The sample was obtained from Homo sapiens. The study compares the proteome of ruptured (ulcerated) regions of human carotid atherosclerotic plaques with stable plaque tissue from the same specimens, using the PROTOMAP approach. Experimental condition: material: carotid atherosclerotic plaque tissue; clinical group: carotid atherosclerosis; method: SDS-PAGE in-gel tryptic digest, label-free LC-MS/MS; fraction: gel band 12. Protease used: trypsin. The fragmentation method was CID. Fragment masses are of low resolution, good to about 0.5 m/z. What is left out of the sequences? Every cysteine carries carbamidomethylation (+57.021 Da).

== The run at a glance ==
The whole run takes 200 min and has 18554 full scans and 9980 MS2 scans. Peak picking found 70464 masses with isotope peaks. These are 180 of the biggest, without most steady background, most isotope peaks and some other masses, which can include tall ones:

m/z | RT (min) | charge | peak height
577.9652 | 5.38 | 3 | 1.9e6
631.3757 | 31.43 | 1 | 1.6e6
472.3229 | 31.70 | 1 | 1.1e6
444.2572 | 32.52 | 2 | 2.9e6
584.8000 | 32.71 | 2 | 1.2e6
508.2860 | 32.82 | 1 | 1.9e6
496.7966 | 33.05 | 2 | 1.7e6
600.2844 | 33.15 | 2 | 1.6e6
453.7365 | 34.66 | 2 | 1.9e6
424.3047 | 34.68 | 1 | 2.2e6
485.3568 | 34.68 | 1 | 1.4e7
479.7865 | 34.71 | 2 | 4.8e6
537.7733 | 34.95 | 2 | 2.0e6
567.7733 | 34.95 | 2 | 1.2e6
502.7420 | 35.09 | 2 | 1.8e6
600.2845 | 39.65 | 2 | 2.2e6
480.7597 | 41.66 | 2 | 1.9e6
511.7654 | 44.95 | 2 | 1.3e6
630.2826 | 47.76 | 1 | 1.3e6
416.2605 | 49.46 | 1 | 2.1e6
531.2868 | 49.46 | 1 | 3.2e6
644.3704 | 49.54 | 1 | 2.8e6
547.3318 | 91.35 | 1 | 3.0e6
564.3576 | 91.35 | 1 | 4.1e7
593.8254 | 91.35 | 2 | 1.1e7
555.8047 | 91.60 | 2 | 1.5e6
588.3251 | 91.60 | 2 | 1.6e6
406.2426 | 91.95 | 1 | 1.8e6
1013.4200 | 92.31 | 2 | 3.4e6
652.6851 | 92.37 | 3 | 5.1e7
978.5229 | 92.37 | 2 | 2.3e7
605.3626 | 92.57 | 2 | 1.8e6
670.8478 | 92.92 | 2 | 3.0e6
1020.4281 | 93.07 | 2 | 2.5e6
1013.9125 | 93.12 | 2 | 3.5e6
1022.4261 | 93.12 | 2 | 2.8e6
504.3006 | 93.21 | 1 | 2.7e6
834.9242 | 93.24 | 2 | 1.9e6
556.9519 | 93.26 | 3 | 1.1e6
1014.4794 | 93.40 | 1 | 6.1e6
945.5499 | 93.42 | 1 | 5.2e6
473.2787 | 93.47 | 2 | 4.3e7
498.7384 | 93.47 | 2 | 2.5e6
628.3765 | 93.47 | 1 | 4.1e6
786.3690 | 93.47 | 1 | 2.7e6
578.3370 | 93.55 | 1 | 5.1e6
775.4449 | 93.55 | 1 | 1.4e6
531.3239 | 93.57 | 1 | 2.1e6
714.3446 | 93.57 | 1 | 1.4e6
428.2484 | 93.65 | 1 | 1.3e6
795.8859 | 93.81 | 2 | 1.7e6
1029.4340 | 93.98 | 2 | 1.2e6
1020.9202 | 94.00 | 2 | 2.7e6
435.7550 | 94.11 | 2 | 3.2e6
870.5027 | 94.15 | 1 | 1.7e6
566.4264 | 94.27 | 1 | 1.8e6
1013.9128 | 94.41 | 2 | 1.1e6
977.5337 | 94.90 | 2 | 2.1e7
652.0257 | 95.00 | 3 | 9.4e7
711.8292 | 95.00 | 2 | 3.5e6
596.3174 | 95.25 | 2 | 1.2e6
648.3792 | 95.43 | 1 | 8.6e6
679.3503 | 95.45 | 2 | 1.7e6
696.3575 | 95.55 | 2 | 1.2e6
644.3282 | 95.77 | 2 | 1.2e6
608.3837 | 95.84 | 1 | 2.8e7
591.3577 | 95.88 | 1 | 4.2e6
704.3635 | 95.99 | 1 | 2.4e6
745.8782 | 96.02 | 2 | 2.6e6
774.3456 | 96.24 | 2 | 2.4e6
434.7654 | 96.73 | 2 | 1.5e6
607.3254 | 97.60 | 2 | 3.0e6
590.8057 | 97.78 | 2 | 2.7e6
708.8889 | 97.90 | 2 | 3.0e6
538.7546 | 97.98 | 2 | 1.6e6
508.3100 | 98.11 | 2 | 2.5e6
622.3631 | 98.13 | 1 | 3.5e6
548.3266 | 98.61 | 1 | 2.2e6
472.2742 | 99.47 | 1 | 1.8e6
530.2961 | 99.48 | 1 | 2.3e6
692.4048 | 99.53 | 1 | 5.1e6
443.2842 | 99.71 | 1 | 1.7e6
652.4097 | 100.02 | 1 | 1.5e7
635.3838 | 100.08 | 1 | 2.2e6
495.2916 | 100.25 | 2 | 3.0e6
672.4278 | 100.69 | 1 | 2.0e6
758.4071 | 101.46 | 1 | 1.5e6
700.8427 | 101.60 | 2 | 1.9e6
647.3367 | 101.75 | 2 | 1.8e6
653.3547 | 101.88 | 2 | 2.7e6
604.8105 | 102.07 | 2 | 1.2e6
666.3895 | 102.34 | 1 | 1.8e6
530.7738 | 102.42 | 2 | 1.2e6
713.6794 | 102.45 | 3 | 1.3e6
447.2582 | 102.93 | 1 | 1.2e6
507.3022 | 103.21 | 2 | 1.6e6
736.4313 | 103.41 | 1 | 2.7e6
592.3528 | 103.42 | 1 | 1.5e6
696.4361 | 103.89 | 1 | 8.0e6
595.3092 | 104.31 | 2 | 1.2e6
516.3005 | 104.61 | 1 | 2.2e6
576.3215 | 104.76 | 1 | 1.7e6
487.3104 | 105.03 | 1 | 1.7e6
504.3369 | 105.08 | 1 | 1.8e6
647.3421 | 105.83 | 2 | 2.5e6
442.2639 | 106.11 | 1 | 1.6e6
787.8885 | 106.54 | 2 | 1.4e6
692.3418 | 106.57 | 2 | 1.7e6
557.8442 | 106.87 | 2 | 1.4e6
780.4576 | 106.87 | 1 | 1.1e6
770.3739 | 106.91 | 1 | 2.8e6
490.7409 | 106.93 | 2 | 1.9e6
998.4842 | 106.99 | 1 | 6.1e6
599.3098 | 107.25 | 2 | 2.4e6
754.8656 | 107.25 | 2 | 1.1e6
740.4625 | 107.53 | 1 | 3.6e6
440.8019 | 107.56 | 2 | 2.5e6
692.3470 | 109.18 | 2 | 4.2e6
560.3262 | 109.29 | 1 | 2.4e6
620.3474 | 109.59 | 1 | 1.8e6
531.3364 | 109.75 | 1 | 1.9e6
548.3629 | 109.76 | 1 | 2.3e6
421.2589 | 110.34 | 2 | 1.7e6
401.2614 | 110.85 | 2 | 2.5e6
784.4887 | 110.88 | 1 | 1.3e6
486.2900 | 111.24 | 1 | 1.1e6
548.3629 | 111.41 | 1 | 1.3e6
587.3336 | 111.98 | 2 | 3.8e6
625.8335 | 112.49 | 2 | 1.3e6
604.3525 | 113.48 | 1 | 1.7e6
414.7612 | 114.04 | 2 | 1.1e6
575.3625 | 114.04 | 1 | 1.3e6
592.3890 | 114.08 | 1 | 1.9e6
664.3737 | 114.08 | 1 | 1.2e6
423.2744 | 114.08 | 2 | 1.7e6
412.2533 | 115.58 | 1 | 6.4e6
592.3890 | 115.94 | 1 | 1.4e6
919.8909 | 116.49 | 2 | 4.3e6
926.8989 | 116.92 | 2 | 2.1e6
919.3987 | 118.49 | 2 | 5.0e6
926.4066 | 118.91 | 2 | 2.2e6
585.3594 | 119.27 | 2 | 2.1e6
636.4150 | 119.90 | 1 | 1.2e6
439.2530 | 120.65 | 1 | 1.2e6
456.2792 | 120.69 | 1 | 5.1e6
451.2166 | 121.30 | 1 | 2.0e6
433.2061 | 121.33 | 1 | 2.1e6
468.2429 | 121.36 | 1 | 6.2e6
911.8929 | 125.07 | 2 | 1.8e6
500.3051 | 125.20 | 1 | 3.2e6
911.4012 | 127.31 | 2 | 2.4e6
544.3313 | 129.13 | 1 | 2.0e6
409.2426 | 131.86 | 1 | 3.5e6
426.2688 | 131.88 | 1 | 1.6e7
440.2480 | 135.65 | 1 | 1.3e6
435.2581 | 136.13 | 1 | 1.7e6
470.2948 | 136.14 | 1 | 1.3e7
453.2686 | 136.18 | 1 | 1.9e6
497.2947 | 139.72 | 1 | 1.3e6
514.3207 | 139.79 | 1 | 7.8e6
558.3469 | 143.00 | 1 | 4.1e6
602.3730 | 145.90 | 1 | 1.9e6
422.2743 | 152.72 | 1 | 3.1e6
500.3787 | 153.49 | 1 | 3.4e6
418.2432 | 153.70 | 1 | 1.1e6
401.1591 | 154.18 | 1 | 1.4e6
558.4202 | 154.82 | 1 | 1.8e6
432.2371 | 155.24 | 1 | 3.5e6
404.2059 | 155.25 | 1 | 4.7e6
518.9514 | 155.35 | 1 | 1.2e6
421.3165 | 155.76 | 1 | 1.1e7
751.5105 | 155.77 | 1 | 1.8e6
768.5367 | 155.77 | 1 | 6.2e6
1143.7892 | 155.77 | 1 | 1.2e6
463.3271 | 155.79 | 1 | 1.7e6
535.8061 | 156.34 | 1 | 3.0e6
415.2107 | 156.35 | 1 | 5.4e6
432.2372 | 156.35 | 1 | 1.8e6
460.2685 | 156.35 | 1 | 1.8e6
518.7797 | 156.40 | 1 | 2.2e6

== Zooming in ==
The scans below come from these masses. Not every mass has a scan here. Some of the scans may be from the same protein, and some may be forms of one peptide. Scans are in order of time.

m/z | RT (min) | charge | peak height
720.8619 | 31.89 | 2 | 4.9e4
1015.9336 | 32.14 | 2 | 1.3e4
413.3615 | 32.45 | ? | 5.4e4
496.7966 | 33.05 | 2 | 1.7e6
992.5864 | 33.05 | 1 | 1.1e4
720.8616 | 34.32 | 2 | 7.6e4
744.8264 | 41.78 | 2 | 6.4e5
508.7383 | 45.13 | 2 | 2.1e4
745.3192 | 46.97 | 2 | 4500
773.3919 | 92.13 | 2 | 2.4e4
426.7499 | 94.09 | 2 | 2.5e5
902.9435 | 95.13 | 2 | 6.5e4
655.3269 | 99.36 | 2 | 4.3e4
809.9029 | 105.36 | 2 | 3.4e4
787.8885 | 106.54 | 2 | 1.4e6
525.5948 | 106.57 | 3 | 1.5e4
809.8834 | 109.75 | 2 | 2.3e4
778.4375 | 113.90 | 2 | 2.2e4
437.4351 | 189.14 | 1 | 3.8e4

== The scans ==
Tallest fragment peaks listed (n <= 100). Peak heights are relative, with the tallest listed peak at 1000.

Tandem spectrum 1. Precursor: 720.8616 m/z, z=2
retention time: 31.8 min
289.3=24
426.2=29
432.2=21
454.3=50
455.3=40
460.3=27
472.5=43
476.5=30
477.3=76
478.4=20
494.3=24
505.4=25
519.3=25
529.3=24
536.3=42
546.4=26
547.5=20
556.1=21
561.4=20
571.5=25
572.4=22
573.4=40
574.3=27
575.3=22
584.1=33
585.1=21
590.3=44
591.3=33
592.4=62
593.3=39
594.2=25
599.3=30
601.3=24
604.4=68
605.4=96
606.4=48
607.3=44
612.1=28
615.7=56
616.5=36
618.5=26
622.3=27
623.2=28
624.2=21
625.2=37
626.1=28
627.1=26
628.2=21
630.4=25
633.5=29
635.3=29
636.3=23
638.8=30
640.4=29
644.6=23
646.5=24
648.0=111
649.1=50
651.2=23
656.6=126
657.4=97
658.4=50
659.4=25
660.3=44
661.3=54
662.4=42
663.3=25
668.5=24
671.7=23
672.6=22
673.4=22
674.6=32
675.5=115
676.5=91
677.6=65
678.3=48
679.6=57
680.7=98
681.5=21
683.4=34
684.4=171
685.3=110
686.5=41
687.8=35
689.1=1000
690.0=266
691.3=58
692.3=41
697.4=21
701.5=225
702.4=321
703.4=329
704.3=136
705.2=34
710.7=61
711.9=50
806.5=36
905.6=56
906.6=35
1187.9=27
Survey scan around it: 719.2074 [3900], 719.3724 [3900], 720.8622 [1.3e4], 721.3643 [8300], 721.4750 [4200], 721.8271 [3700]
Marked peaks: b6 at 675.5; b12^2 at 648.0; b8 at 905.6; y5 at 536.3; b7 at 806.5; b8+i at 906.6; y6 at 635.3
Top hit: PRHQGVMVGM[Oxidation]GQK
Match confidence: more likely than not

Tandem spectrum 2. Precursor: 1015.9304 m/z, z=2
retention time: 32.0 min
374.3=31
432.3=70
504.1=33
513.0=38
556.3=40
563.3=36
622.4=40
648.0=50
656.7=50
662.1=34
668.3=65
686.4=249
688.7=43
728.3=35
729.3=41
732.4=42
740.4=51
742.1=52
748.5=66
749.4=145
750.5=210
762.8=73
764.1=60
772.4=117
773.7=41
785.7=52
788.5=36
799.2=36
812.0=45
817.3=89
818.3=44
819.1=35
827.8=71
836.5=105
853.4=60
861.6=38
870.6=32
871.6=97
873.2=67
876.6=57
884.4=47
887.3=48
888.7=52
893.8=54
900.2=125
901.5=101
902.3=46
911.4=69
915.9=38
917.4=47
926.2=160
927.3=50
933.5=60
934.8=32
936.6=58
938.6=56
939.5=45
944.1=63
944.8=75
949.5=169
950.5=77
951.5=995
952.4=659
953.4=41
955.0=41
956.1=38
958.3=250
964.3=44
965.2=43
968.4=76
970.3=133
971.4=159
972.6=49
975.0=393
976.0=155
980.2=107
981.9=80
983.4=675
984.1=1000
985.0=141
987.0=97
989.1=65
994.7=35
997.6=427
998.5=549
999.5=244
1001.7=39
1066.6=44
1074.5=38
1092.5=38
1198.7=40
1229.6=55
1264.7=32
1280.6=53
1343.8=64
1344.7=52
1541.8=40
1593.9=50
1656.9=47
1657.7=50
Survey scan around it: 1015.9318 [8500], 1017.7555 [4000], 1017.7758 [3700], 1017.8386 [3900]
Marked peaks: y16^2 at 958.3; y13^2 at 772.4; y14^2 at 836.5; y7 at 817.3; b8 at 938.6; y10 at 1229.6; b9 at 1066.6; y7+i at 818.3; b5-18 at 556.3; y9-18 at 1074.5; y9 at 1092.5; y6-18 at 728.3; y3 at 374.3
Top hit: DENQSINHQM[Oxidation]AQEDAQR isolated at M+1
Match confidence: about even
Other candidates: DEN[Deamidated]QSINHQM[Oxidation]AQEDAQR (less likely); DENQSIN[Deamidated]HQM[Oxidation]AQEDAQR (less likely)

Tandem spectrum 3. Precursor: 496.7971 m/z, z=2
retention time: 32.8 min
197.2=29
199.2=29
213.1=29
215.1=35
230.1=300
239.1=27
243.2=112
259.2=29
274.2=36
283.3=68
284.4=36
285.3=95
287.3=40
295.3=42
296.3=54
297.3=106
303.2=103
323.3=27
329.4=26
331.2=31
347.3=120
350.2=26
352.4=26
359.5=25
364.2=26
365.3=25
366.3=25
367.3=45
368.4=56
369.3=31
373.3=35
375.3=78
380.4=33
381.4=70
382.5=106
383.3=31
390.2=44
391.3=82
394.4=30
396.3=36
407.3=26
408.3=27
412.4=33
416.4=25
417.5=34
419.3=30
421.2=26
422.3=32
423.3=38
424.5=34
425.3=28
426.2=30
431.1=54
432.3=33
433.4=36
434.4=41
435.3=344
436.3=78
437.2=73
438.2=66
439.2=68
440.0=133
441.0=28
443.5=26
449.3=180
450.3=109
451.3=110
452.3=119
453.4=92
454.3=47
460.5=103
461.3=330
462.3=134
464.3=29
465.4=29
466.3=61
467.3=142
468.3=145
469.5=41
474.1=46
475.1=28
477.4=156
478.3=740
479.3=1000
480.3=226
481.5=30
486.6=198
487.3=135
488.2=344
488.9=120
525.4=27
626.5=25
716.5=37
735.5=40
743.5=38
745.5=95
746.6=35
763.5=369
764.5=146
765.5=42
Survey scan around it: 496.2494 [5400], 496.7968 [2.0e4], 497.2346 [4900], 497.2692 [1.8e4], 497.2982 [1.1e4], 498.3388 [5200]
Marked peaks: y7 at 763.5; b2 at 230.1; y7+i at 764.5; b5-18 at 487.3; y7^2 at 382.5; y7-18 at 745.5; y3 at 375.3; b3 at 287.3; y2 at 274.2; y7-18+i at 746.6; a3 at 259.2; b2-17 at 213.1
Top hit: TKGFAITVR
Match confidence: almost certain

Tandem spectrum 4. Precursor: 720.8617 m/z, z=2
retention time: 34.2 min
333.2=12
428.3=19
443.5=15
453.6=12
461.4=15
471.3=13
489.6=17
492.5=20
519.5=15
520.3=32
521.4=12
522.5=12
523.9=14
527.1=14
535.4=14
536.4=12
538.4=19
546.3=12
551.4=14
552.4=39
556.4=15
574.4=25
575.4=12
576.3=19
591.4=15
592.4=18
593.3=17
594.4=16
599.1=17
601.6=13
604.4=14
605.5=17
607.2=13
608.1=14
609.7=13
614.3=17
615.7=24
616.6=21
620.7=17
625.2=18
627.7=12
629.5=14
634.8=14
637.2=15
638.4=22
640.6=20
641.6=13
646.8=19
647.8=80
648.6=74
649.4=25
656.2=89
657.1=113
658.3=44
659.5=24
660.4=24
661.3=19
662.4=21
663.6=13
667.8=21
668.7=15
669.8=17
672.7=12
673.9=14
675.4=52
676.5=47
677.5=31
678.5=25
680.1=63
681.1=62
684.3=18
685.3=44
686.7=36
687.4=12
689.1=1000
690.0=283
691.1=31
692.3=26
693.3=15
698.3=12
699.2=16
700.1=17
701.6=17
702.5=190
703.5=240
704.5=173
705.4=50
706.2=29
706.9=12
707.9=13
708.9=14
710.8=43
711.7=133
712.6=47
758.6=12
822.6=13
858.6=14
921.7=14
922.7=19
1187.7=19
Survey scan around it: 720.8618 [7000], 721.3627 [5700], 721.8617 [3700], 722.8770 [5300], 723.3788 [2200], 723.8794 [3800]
Marked peaks: precursor-18^2 at 711.7; b6-18 at 657.1; b6 at 675.4; y5 at 520.3; y5+i at 521.4
Top hit: PRHQGVM[Oxidation]VGMGQK
Match confidence: more likely than not

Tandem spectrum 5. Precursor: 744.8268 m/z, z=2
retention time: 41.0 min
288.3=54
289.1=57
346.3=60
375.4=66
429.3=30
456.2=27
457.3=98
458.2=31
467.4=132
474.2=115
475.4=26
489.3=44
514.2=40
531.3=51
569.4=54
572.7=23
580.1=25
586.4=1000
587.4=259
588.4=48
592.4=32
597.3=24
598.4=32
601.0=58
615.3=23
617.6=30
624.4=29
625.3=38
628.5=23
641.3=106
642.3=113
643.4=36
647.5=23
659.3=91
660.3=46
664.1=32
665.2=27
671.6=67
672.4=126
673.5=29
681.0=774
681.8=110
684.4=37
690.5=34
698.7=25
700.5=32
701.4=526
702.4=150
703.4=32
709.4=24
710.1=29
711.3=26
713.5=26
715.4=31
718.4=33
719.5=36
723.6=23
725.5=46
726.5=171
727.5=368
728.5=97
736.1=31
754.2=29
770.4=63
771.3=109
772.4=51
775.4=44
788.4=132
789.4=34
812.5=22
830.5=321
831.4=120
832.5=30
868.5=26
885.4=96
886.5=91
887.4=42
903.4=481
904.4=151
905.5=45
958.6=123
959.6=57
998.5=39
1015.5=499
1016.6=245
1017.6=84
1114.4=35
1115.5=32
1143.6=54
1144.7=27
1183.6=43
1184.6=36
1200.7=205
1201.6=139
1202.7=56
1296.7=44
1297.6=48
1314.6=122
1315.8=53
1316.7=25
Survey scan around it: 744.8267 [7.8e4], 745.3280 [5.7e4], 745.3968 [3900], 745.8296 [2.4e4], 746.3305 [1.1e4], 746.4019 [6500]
Marked peaks: y5 at 586.4; y12^2 at 681.0; y6 at 701.4; y9 at 1015.5; b9 at 903.4; y7 at 830.5; y5+i at 587.4; y9+i at 1016.6; y11 at 1200.7; b9+i at 904.4; y6+i at 702.4; b8 at 788.4; y8 at 958.6; b13 at 1314.6; y7+i at 831.4; b5 at 474.2; b7-17 at 642.3; b8-17 at 771.3; b7-18 at 641.3; b5-17 at 457.3; b9-18 at 885.4; b7 at 659.3; y3 at 375.4; b8-18 at 770.4; b4 at 346.3; b3 at 289.1; y8+i at 959.6; y2 at 288.3; y5-17 at 569.4; y10 at 1143.6; b13+i at 1315.8; b8-17+i at 772.4; b6 at 531.3; b13-17 at 1297.6; b7+i at 660.3; y4 at 489.3; b13-18 at 1296.7; b6-17 at 514.2; y9-17 at 998.5; y6-17 at 684.4; b7-17+i at 643.4; b11 at 1114.4; b8+i at 789.4; b5-17+i at 458.2; b5-18 at 456.2; y10+i at 1144.7; b5+i at 475.4; y7-18 at 812.5
Top hit: GACGQGQEDPNSLR
Match confidence: almost certain

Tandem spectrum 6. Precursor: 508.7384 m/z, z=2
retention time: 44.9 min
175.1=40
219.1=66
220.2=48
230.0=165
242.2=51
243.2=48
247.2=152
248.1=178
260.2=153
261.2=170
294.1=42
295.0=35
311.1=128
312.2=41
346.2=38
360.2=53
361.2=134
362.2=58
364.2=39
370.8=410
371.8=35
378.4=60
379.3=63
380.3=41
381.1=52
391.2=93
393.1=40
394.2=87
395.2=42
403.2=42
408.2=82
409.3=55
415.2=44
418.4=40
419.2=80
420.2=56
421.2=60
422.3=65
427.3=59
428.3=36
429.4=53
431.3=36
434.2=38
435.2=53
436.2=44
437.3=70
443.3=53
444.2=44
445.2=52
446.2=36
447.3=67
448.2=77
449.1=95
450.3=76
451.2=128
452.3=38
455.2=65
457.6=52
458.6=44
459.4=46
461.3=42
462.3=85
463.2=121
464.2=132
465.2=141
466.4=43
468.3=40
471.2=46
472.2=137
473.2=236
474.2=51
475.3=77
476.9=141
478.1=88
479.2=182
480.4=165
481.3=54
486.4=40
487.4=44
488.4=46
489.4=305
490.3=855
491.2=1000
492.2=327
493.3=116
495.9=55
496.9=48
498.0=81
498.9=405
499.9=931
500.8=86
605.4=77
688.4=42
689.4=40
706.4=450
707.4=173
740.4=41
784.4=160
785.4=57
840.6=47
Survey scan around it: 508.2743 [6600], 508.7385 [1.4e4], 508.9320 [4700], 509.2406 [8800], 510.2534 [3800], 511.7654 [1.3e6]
Marked peaks: precursor-18^2 at 499.9; y6 at 706.4; y4 at 492.2; y6+i at 707.4; b2 at 311.1; y4+i at 493.3; y3 at 391.2; b3-18 at 394.2; y5 at 605.4; y6-18 at 688.4; y1 at 175.1
Top hit: YM[Oxidation]TITSER
Match confidence: almost certain

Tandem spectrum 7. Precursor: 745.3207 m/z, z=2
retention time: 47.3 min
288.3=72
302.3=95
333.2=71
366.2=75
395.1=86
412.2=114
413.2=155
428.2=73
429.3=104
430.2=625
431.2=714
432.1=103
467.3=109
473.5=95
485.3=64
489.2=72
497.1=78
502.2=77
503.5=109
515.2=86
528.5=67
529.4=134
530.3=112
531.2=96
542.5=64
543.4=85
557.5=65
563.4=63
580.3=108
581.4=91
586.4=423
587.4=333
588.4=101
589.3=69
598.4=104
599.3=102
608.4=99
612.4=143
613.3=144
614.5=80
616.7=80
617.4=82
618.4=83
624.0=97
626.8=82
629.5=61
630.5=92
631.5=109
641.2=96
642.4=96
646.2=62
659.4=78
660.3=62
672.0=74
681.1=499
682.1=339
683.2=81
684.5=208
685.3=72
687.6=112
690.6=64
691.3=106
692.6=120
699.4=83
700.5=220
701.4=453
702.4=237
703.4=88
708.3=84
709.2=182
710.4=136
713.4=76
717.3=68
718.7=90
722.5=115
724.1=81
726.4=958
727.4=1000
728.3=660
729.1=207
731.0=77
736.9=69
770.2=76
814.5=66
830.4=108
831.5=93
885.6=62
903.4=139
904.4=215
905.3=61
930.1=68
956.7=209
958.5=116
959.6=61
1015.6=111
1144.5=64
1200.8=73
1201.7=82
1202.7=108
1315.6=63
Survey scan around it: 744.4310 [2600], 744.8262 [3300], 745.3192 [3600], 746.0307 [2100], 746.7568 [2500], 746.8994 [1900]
Relative to scan 5, the neutral mass is about 0.99 Da heavier. Recurring here: scan 5's y2, y4, y5, y6, y7, y8, y9 and y12^2.
Marked peaks: y12^2 at 681.1; y6 at 701.4; y5 at 586.4; y6+i at 702.4; b9 at 904.4; y8 at 958.5; y9 at 1015.6; y7 at 830.4; b6-17 at 515.2; y11 at 1201.7; y2 at 288.3; y4 at 489.2; y10 at 1144.5; b13 at 1315.6; b9+i at 905.3; y8+i at 959.6
Top hit: GACGQ[Deamidated]GQEDPNSLR
Match confidence: about even
Other candidates: GACGQGQEDPN[Deamidated]SLR (less likely); GACGQGQ[Deamidated]EDPNSLR (less likely)

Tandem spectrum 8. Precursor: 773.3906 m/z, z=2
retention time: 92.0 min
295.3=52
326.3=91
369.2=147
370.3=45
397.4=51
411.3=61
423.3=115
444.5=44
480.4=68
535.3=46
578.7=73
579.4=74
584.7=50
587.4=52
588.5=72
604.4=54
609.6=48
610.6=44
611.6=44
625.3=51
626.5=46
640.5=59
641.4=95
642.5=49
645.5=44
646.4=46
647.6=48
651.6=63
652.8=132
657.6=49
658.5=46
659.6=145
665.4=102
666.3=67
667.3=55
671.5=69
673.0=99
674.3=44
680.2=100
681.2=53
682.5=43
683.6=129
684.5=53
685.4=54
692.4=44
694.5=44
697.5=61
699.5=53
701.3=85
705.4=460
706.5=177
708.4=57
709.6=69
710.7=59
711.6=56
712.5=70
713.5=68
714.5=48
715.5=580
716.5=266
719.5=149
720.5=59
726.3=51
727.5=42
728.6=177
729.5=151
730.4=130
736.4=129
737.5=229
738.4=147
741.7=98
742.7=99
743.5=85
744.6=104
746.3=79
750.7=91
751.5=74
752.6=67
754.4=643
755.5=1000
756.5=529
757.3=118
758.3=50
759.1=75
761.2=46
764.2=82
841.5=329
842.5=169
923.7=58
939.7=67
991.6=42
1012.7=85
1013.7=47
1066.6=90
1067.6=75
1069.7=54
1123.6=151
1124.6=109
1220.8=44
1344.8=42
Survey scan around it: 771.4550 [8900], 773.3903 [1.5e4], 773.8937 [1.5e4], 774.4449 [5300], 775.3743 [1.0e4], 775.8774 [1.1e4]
Marked peaks: y7 at 705.4; b8 at 841.5; y7+i at 706.5; b8+i at 842.5; b11 at 1123.6; b13^2 at 659.6; y4 at 423.3; b11+i at 1124.6; y3 at 326.3; b10 at 1066.6; y10 at 1012.7; b10+i at 1067.6; y5 at 480.4; y11 at 1069.7; y10+i at 1013.7; b12 at 1220.8
Top hit: DHSHGPPLPQGPPPL
Match confidence: almost certain

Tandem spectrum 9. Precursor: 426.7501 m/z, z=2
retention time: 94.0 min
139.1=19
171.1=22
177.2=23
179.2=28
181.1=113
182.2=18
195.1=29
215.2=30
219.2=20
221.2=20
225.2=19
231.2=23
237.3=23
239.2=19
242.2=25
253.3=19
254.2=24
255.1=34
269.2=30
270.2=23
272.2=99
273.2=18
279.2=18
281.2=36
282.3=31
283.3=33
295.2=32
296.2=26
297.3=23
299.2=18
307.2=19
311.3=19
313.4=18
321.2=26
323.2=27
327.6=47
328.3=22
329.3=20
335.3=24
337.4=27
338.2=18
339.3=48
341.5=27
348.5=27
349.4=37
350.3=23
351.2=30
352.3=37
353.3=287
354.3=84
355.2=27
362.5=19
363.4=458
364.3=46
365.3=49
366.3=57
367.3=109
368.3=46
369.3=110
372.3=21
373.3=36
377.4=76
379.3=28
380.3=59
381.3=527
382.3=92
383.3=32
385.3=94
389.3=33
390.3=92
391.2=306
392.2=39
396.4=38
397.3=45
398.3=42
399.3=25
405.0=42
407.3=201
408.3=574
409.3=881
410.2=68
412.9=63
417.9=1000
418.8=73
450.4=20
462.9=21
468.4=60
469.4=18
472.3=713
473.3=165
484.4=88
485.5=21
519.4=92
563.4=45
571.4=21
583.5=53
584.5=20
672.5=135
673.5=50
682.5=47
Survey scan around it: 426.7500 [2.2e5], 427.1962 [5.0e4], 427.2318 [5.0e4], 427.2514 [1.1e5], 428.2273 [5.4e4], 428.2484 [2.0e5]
Marked peaks: precursor-18^2 at 417.9; y4 at 369.3; b3-18 at 367.3; b2 or y3 at 272.2; b3 at 385.3; b4 at 484.4; y5 at 468.4; b2-17 at 255.1; y2 at 215.2; b4+i at 485.5; y5+i at 469.4
Top hit: DRLVPGPV
Match confidence: about even

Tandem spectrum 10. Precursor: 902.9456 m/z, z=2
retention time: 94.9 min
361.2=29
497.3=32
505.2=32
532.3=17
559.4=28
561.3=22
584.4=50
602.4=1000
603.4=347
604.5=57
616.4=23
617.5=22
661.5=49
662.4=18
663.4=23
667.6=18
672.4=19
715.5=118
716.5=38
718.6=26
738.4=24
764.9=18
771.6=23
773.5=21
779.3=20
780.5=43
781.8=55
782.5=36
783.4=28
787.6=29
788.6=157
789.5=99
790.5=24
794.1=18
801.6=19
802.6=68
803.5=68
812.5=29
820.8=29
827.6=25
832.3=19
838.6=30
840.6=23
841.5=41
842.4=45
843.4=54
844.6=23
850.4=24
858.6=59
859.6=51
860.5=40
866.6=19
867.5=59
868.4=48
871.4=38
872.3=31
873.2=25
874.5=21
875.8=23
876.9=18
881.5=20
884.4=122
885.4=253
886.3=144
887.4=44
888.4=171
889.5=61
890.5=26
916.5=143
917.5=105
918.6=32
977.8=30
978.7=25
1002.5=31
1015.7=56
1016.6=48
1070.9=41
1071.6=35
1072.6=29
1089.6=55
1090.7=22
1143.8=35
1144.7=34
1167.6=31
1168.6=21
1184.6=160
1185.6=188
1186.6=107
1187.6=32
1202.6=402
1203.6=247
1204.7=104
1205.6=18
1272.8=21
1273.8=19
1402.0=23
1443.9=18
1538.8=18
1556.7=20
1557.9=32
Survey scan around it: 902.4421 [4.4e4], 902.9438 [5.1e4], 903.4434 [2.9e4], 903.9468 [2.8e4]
Marked peaks: y10-17 at 1184.6; y9 at 1015.7; b13 at 1557.9; a4 at 505.2; y7-18 at 771.6; y5 at 561.3; y11 at 1272.8; y11+i at 1273.8
Top hit: HEHEAWPEDLISLTK
Match confidence: highly likely

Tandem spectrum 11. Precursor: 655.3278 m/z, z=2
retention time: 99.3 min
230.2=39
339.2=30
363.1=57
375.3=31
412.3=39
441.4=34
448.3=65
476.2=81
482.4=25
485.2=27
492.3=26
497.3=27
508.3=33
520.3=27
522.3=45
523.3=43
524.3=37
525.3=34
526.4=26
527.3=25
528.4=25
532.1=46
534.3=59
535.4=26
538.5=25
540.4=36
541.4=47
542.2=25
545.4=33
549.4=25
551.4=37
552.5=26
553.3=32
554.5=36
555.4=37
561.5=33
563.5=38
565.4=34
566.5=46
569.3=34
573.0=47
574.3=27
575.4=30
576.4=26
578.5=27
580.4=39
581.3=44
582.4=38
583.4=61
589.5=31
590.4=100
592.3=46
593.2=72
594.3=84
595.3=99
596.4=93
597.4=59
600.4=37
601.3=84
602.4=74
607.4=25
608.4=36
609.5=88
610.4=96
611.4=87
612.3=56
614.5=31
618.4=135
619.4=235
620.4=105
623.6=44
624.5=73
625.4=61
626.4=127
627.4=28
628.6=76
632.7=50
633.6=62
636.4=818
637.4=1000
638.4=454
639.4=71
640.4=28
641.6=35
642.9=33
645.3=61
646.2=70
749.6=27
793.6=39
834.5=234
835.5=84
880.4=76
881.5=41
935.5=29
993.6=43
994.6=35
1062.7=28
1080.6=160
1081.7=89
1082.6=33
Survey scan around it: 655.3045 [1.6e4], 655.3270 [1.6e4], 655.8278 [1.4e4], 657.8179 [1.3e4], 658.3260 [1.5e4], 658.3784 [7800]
Marked peaks: y9 at 1080.6; y9+i at 1081.7; y7 at 880.4; y8 at 993.6; y7+i at 881.5; b4-18 at 412.3; b2 at 230.2; b8 at 935.5
Top hit: TQSIMM[Oxidation]QVLDK
Match confidence: highly likely
Other candidates: TQSIM[Oxidation]MQVLDK (less likely)

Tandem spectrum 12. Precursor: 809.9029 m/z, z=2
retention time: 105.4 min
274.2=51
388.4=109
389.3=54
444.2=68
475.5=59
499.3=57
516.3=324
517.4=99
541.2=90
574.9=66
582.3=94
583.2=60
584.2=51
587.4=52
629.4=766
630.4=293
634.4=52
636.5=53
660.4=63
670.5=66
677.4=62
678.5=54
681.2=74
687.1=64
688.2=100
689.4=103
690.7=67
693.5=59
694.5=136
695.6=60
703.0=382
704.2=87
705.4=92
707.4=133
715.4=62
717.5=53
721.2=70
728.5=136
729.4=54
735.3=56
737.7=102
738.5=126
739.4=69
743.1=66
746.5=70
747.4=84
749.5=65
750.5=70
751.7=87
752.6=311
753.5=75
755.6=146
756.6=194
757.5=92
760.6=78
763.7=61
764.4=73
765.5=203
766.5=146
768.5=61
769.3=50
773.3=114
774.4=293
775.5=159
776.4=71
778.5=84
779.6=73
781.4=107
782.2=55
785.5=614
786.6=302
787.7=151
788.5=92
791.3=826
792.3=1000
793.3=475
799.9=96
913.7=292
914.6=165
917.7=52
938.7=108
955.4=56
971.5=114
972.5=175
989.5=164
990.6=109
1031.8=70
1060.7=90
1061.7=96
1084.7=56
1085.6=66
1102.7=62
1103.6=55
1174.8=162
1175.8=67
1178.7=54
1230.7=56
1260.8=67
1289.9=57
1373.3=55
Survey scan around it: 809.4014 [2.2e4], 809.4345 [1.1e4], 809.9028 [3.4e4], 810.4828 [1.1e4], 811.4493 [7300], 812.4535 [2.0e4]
Marked peaks: y6 at 792.3; y5 at 629.4; y6+i at 793.3; y4 at 516.3; y5+i at 630.4; b8 at 989.5; b8+i at 990.6; y3 at 388.4; y4+i at 517.4; b6-18 at 721.2; b9 at 1102.7; y4-17 at 499.3; b10 at 1230.7; b9+i at 1103.6
Top hit: FLCCSASYLKGRR isolated at M+1
Match confidence: more likely than not
Other candidates: GCIGEAWAKDSGLVR (less likely)

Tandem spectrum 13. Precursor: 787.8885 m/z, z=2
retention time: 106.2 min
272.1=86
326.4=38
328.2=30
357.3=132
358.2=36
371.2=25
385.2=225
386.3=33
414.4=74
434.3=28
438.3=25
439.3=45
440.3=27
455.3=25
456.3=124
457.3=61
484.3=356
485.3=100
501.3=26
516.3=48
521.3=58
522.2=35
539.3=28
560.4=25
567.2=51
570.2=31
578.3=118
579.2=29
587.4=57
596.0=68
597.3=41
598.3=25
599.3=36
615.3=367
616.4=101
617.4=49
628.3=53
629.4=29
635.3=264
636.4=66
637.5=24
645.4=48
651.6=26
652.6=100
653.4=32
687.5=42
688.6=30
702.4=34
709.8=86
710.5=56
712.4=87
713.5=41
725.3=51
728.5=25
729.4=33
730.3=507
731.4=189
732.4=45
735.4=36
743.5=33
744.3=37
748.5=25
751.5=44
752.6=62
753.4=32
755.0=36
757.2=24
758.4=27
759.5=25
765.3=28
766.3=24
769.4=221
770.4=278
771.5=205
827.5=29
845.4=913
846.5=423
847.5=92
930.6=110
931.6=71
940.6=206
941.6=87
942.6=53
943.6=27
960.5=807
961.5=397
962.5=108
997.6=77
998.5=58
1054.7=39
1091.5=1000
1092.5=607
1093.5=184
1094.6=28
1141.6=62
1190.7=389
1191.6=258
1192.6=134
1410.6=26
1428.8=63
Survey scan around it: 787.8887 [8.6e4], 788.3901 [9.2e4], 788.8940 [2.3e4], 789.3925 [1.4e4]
Marked peaks: y11 at 1091.5; y9 at 845.4; y10 at 960.5; y11+i at 1092.5; b7 at 730.3; y9+i at 846.5; y10+i at 961.5; y12 at 1190.7; b6 at 615.3; b5 at 484.3; y7 at 635.3; y12+i at 1191.6; b4 at 385.2; b9 at 940.6; a4 at 357.3; a5 at 456.3; y6 at 578.3; b6+i at 616.4; y13^2 at 652.6; b5+i at 485.3; b7-18 at 712.4; b9+i at 941.6; b3 at 272.1; y14^2 at 709.8; b10 at 997.6; y7+i at 636.4; b15 at 1428.8; b12 at 1141.6; b10+i at 998.5; y5 at 521.3; a6 at 587.4; b6-18 at 597.3; b7-18+i at 713.5; b11 at 1054.7; a7 at 702.4; b4+i at 386.3; y6+i at 579.2; y4 at 434.3; b15-18 at 1410.6; y8 at 748.5
Top hit: GVDIVMDPLGGSDTAK
Match confidence: almost certain

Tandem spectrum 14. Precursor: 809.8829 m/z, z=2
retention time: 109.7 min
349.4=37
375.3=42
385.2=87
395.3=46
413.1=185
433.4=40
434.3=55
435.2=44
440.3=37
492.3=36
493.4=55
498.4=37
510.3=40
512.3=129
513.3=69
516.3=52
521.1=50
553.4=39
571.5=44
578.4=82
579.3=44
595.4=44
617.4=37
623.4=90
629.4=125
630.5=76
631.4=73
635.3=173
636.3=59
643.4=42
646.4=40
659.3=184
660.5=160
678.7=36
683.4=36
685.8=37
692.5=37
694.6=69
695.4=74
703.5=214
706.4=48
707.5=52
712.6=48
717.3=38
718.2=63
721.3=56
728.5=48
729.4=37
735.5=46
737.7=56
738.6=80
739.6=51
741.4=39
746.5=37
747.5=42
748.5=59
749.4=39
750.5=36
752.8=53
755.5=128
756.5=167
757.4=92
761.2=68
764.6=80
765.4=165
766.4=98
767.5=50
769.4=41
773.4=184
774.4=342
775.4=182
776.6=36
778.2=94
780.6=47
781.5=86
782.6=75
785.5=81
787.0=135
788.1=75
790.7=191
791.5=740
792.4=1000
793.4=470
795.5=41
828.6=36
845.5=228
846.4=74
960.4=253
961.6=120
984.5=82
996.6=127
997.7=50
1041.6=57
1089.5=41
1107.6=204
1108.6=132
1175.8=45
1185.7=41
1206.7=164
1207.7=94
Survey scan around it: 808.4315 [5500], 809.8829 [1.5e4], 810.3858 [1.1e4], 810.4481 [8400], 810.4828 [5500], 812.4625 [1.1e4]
Relative to scan 13, the neutral mass is about 43.99 Da heavier. The peaks in common include scan 13's y4, y6, y7, y8, y9 and y10. Shifted by that mass: that scan's b6 to 659.3, b7 to 774.4, b9 to 984.5, b10 to 1041.6, b12 to 1185.7.
Marked peaks: b7 at 774.4; y10 at 960.4; y9 at 845.5; y11 at 1107.6; b4 at 413.1; b6 at 659.3; b7+i at 775.4; y7 at 635.3; y12 at 1206.7; y11+i at 1108.6; b5 at 512.3; y12+i at 1207.7; a4 at 385.2; y6 at 578.4; b9 at 984.5; y9+i at 846.4; y8 at 748.5; y7+i at 636.3; b10 at 1041.6; y4 at 434.3; b4-18 at 395.3; b12 at 1185.7
Top hit: [Formyl]-GVDIVM[Oxidation]DPLGGSDTAK
Match confidence: highly likely

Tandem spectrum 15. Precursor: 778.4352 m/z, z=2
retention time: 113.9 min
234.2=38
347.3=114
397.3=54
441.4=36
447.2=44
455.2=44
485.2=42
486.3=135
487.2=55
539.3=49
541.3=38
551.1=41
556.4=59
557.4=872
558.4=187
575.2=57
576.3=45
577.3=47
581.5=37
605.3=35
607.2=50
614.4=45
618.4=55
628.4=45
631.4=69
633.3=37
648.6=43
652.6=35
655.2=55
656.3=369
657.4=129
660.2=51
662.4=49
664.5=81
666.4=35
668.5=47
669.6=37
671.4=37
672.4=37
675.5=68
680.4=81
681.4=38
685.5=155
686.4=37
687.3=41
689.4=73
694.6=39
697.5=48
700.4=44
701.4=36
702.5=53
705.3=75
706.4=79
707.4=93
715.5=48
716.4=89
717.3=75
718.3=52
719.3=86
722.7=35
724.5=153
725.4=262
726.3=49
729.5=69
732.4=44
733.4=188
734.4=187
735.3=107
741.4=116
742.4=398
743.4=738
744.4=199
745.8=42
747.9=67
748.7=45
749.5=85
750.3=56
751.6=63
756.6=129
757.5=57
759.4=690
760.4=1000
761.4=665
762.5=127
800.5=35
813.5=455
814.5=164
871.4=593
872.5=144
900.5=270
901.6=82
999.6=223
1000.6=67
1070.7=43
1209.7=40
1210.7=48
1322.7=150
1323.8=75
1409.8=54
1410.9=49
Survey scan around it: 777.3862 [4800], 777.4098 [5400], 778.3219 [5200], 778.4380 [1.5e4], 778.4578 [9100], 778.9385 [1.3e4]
Marked peaks: y5 or b6 at 557.4; b8 at 743.4; b10 at 871.4; y8 at 813.5; b7 at 656.3; y9 at 900.5; b8-18 at 725.4; y10 at 999.6; b8+i at 744.4; y8+i at 814.5; y6 at 685.5; b14 at 1322.7; b10+i at 872.5; b5 at 486.3; y7 at 756.6; b7+i at 657.4; y3 at 347.3; y9+i at 901.6; b14+i at 1323.8; y10+i at 1000.6; y7+i at 757.5; b5+i at 487.2; b4-18 at 397.3; b8-18+i at 726.3; y6-17 at 668.5; a7 at 628.4; y11 at 1070.7; b13 at 1209.7; y2 at 234.2; y6+i at 686.4; b9 at 800.5
Top hit: [Formyl]-TLTAAAVSGAQPILSK
Match confidence: highly likely

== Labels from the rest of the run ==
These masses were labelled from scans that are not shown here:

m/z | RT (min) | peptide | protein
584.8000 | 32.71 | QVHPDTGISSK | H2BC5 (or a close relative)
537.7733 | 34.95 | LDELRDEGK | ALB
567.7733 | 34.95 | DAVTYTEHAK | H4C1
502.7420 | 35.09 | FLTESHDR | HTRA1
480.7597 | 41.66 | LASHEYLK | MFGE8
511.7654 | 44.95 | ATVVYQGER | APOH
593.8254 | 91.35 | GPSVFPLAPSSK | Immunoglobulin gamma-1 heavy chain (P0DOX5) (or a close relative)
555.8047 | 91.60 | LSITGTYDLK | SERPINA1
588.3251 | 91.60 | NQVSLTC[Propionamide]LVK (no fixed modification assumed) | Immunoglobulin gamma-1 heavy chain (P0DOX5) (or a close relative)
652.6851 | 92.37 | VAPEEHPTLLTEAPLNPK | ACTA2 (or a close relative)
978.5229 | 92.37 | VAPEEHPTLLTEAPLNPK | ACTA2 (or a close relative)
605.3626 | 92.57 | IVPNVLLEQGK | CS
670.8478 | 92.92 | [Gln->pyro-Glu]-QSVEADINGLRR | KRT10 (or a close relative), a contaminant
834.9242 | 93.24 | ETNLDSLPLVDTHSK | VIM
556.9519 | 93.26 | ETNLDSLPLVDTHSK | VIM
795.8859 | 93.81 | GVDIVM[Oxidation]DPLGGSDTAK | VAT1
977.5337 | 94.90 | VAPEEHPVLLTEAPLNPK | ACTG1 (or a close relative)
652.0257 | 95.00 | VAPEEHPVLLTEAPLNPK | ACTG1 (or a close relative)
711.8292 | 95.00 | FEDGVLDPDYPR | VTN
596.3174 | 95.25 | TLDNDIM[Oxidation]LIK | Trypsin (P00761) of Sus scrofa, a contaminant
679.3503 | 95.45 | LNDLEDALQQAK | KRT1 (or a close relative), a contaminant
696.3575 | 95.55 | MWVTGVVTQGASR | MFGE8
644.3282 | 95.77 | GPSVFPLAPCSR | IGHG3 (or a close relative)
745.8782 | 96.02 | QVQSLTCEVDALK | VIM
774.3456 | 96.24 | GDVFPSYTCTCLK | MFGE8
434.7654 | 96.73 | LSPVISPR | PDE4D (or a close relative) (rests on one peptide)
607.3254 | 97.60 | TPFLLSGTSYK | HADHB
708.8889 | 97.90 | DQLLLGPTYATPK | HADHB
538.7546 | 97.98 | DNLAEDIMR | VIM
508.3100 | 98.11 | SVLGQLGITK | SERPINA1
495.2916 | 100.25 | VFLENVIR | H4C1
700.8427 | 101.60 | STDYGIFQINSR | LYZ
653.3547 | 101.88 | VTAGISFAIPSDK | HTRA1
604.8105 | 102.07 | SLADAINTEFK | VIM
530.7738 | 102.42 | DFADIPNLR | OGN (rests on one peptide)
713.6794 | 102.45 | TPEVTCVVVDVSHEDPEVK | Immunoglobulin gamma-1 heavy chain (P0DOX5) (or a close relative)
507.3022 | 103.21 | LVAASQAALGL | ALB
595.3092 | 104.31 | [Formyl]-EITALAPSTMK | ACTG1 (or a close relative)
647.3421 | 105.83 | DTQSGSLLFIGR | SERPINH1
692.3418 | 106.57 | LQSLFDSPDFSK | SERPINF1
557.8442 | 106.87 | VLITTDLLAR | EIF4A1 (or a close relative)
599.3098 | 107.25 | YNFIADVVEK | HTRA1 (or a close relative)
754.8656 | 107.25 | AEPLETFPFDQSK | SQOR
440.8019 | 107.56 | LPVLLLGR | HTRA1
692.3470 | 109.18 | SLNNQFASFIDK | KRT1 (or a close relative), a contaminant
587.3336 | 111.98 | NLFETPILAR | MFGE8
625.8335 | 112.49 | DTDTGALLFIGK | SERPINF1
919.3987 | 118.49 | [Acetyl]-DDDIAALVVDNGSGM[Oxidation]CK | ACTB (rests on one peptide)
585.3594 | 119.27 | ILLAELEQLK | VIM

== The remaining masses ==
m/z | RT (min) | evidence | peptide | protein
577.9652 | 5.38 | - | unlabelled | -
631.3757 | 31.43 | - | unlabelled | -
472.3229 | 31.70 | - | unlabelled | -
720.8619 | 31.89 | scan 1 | PRHQGVMVGM[Oxidation]GQK (uncertain) | ACTG1 (or a close relative), if the peptide is right
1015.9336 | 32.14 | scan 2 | DENQSINHQM[Oxidation]AQEDAQR isolated at M+1 (uncertain) | ANXA7, if the peptide is right
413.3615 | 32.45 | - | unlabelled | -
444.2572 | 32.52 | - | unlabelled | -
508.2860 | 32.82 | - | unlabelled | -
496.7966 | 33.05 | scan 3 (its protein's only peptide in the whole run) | TKGFAITVR | AGPAT4 (rests on one peptide)
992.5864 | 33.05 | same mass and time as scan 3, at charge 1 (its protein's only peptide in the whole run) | TKGFAITVR | AGPAT4 (rests on one peptide)
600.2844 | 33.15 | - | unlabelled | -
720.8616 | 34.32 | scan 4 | PRHQGVM[Oxidation]VGMGQK (uncertain) | ACTG1 (or a close relative), if the peptide is right
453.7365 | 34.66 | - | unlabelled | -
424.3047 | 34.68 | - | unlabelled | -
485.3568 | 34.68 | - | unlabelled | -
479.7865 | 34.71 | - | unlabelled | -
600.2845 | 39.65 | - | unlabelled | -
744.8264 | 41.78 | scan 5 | GACGQGQEDPNSLR | HTRA1
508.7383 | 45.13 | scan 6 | YM[Oxidation]TITSER | EFEMP2
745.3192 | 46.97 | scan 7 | GACGQ[Deamidated]GQEDPNSLR (site uncertain) | HTRA1
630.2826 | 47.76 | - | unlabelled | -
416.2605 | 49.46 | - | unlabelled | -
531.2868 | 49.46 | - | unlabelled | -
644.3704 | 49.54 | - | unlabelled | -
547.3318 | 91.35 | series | probably a PEG-type polymer or detergent, in a series with steps of C2H4O | -
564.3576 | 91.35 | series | probably a PEG-type polymer or detergent, in a series with steps of C2H4O | -
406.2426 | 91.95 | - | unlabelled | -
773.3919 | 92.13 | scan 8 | DHSHGPPLPQGPPPL | HRG
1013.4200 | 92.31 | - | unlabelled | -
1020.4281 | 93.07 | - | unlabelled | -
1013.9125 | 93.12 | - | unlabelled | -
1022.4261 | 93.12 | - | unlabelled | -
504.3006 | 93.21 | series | probably a PEG-type polymer or detergent, in a series with steps of C2H4O | -
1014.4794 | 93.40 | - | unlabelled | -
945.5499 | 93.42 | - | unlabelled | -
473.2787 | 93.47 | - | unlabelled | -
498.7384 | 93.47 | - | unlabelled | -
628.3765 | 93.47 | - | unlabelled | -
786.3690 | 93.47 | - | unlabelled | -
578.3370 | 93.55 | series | probably a PEG-type polymer or detergent, in a series with steps of C2H4O | -
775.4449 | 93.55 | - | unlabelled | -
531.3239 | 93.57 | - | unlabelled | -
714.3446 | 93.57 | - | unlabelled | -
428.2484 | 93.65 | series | probably a PEG-type polymer or detergent, in a series with steps of C2H4O | -
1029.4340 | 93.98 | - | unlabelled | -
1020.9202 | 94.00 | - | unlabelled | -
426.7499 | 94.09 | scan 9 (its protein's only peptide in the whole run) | DRLVPGPV (only a guess) | LMAN2, if the peptide is right (rests on one peptide)
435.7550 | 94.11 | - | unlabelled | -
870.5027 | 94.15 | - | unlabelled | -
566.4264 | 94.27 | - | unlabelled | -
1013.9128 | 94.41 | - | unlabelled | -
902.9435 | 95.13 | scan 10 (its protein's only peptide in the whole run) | HEHEAWPEDLISLTK | NBAS (rests on one peptide)
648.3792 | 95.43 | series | probably a PEG-type polymer or detergent, in a series with steps of C2H4O | -
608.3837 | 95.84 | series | probably a PEG-type polymer or detergent, in a series with steps of C2H4O | -
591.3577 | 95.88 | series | probably a PEG-type polymer or detergent, in a series with steps of C2H4O | -
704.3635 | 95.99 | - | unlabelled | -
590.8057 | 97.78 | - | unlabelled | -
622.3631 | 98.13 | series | probably a PEG-type polymer or detergent, in a series with steps of C2H4O | -
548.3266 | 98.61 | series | probably a PEG-type polymer or detergent, in a series with steps of C2H4O | -
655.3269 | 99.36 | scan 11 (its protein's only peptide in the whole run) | TQSIMM[Oxidation]QVLDK (site uncertain) | PDGFRL (rests on one peptide)
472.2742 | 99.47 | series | probably a PEG-type polymer or detergent, in a series with steps of C2H4O | -
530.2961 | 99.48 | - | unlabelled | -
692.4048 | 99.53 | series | probably a PEG-type polymer or detergent, in a series with steps of C2H4O | -
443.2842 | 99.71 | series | probably a PEG-type polymer or detergent, in a series with steps of C2H4O | -
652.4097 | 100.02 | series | probably a PEG-type polymer or detergent, in a series with steps of C2H4O | -
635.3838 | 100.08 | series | probably a PEG-type polymer or detergent, in a series with steps of C2H4O | -
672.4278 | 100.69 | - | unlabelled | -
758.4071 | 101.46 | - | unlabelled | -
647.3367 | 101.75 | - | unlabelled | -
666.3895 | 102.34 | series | probably a PEG-type polymer or detergent, in a series with steps of C2H4O | -
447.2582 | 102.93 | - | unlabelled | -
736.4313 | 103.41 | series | probably a PEG-type polymer or detergent, in a series with steps of C2H4O | -
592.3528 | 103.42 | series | probably a PEG-type polymer or detergent, in a series with steps of C2H4O | -
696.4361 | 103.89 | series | probably a PEG-type polymer or detergent, in a series with steps of C2H4O | -
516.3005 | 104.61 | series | probably a PEG-type polymer or detergent, in a series with steps of C2H4O | -
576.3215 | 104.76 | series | probably a PEG-type polymer or detergent, in a series with steps of C2H4O | -
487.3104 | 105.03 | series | probably a PEG-type polymer or detergent, in a series with steps of C2H4O | -
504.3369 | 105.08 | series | probably a PEG-type polymer or detergent, in a series with steps of C2H4O | -
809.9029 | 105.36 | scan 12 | FLCCSASYLKGRR isolated at M+1 (uncertain) | -
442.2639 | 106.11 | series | probably a PEG-type polymer or detergent, in a series with steps of C2H4O | -
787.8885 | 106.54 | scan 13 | GVDIVMDPLGGSDTAK | VAT1
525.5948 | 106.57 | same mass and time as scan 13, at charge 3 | GVDIVMDPLGGSDTAK | VAT1
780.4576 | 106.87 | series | probably a PEG-type polymer or detergent, in a series with steps of C2H4O | -
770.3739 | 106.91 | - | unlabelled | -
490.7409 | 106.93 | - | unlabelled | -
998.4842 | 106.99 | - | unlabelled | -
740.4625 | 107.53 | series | probably a PEG-type polymer or detergent, in a series with steps of C2H4O | -
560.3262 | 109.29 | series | probably a PEG-type polymer or detergent, in a series with steps of C2H4O | -
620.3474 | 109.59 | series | probably a PEG-type polymer or detergent, in a series with steps of C2H4O | -
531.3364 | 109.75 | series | probably a PEG-type polymer or detergent, in a series with steps of C2H4O | -
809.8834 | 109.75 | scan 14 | [Formyl]-GVDIVM[Oxidation]DPLGGSDTAK | VAT1
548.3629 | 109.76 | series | probably a PEG-type polymer or detergent, in a series with steps of C2H4O | -
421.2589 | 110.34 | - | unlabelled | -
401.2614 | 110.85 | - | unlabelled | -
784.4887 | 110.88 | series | probably a PEG-type polymer or detergent, in a series with steps of C2H4O | -
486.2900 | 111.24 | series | probably a PEG-type polymer or detergent, in a series with steps of C2H4O | -
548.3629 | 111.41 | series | probably a PEG-type polymer or detergent, in a series with steps of C2H4O | -
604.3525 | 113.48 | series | probably a PEG-type polymer or detergent, in a series with steps of C2H4O | -
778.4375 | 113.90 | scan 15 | [Formyl]-TLTAAAVSGAQPILSK | PLIN3
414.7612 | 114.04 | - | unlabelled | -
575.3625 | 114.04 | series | probably a PEG-type polymer or detergent, in a series with steps of C2H4O | -
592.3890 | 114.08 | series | probably a PEG-type polymer or detergent, in a series with steps of C2H4O | -
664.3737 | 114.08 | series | probably a PEG-type polymer or detergent, in a series with steps of C2H4O | -
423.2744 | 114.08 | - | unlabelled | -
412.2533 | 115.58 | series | probably a PEG-type polymer or detergent, in a series with steps of C2H4O | -
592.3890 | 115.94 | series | probably a PEG-type polymer or detergent, in a series with steps of C2H4O | -
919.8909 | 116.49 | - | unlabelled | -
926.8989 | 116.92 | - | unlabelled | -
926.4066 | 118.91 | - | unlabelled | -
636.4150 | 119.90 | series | probably a PEG-type polymer or detergent, in a series with steps of C2H4O | -
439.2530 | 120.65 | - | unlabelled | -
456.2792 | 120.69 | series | probably a PEG-type polymer or detergent, in a series with steps of C2H4O | -
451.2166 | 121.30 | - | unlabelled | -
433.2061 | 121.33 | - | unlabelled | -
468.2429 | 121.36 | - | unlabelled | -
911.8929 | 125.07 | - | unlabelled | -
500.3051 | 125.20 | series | probably a PEG-type polymer or detergent, in a series with steps of C2H4O | -
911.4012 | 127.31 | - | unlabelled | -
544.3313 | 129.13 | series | probably a PEG-type polymer or detergent, in a series with steps of C2H4O | -
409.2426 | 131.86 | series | probably a PEG-type polymer or detergent, in a series with steps of C2H4O | -
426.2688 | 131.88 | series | probably a PEG-type polymer or detergent, in a series with steps of C2H4O | -
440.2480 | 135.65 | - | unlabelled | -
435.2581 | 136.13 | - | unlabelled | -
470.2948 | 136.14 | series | probably a PEG-type polymer or detergent, in a series with steps of C2H4O | -
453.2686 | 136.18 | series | probably a PEG-type polymer or detergent, in a series with steps of C2H4O | -
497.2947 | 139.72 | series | probably a PEG-type polymer or detergent, in a series with steps of C2H4O | -
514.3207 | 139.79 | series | probably a PEG-type polymer or detergent, in a series with steps of C2H4O | -
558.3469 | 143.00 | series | probably a PEG-type polymer or detergent, in a series with steps of C2H4O | -
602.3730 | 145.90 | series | probably a PEG-type polymer or detergent, in a series with steps of C2H4O | -
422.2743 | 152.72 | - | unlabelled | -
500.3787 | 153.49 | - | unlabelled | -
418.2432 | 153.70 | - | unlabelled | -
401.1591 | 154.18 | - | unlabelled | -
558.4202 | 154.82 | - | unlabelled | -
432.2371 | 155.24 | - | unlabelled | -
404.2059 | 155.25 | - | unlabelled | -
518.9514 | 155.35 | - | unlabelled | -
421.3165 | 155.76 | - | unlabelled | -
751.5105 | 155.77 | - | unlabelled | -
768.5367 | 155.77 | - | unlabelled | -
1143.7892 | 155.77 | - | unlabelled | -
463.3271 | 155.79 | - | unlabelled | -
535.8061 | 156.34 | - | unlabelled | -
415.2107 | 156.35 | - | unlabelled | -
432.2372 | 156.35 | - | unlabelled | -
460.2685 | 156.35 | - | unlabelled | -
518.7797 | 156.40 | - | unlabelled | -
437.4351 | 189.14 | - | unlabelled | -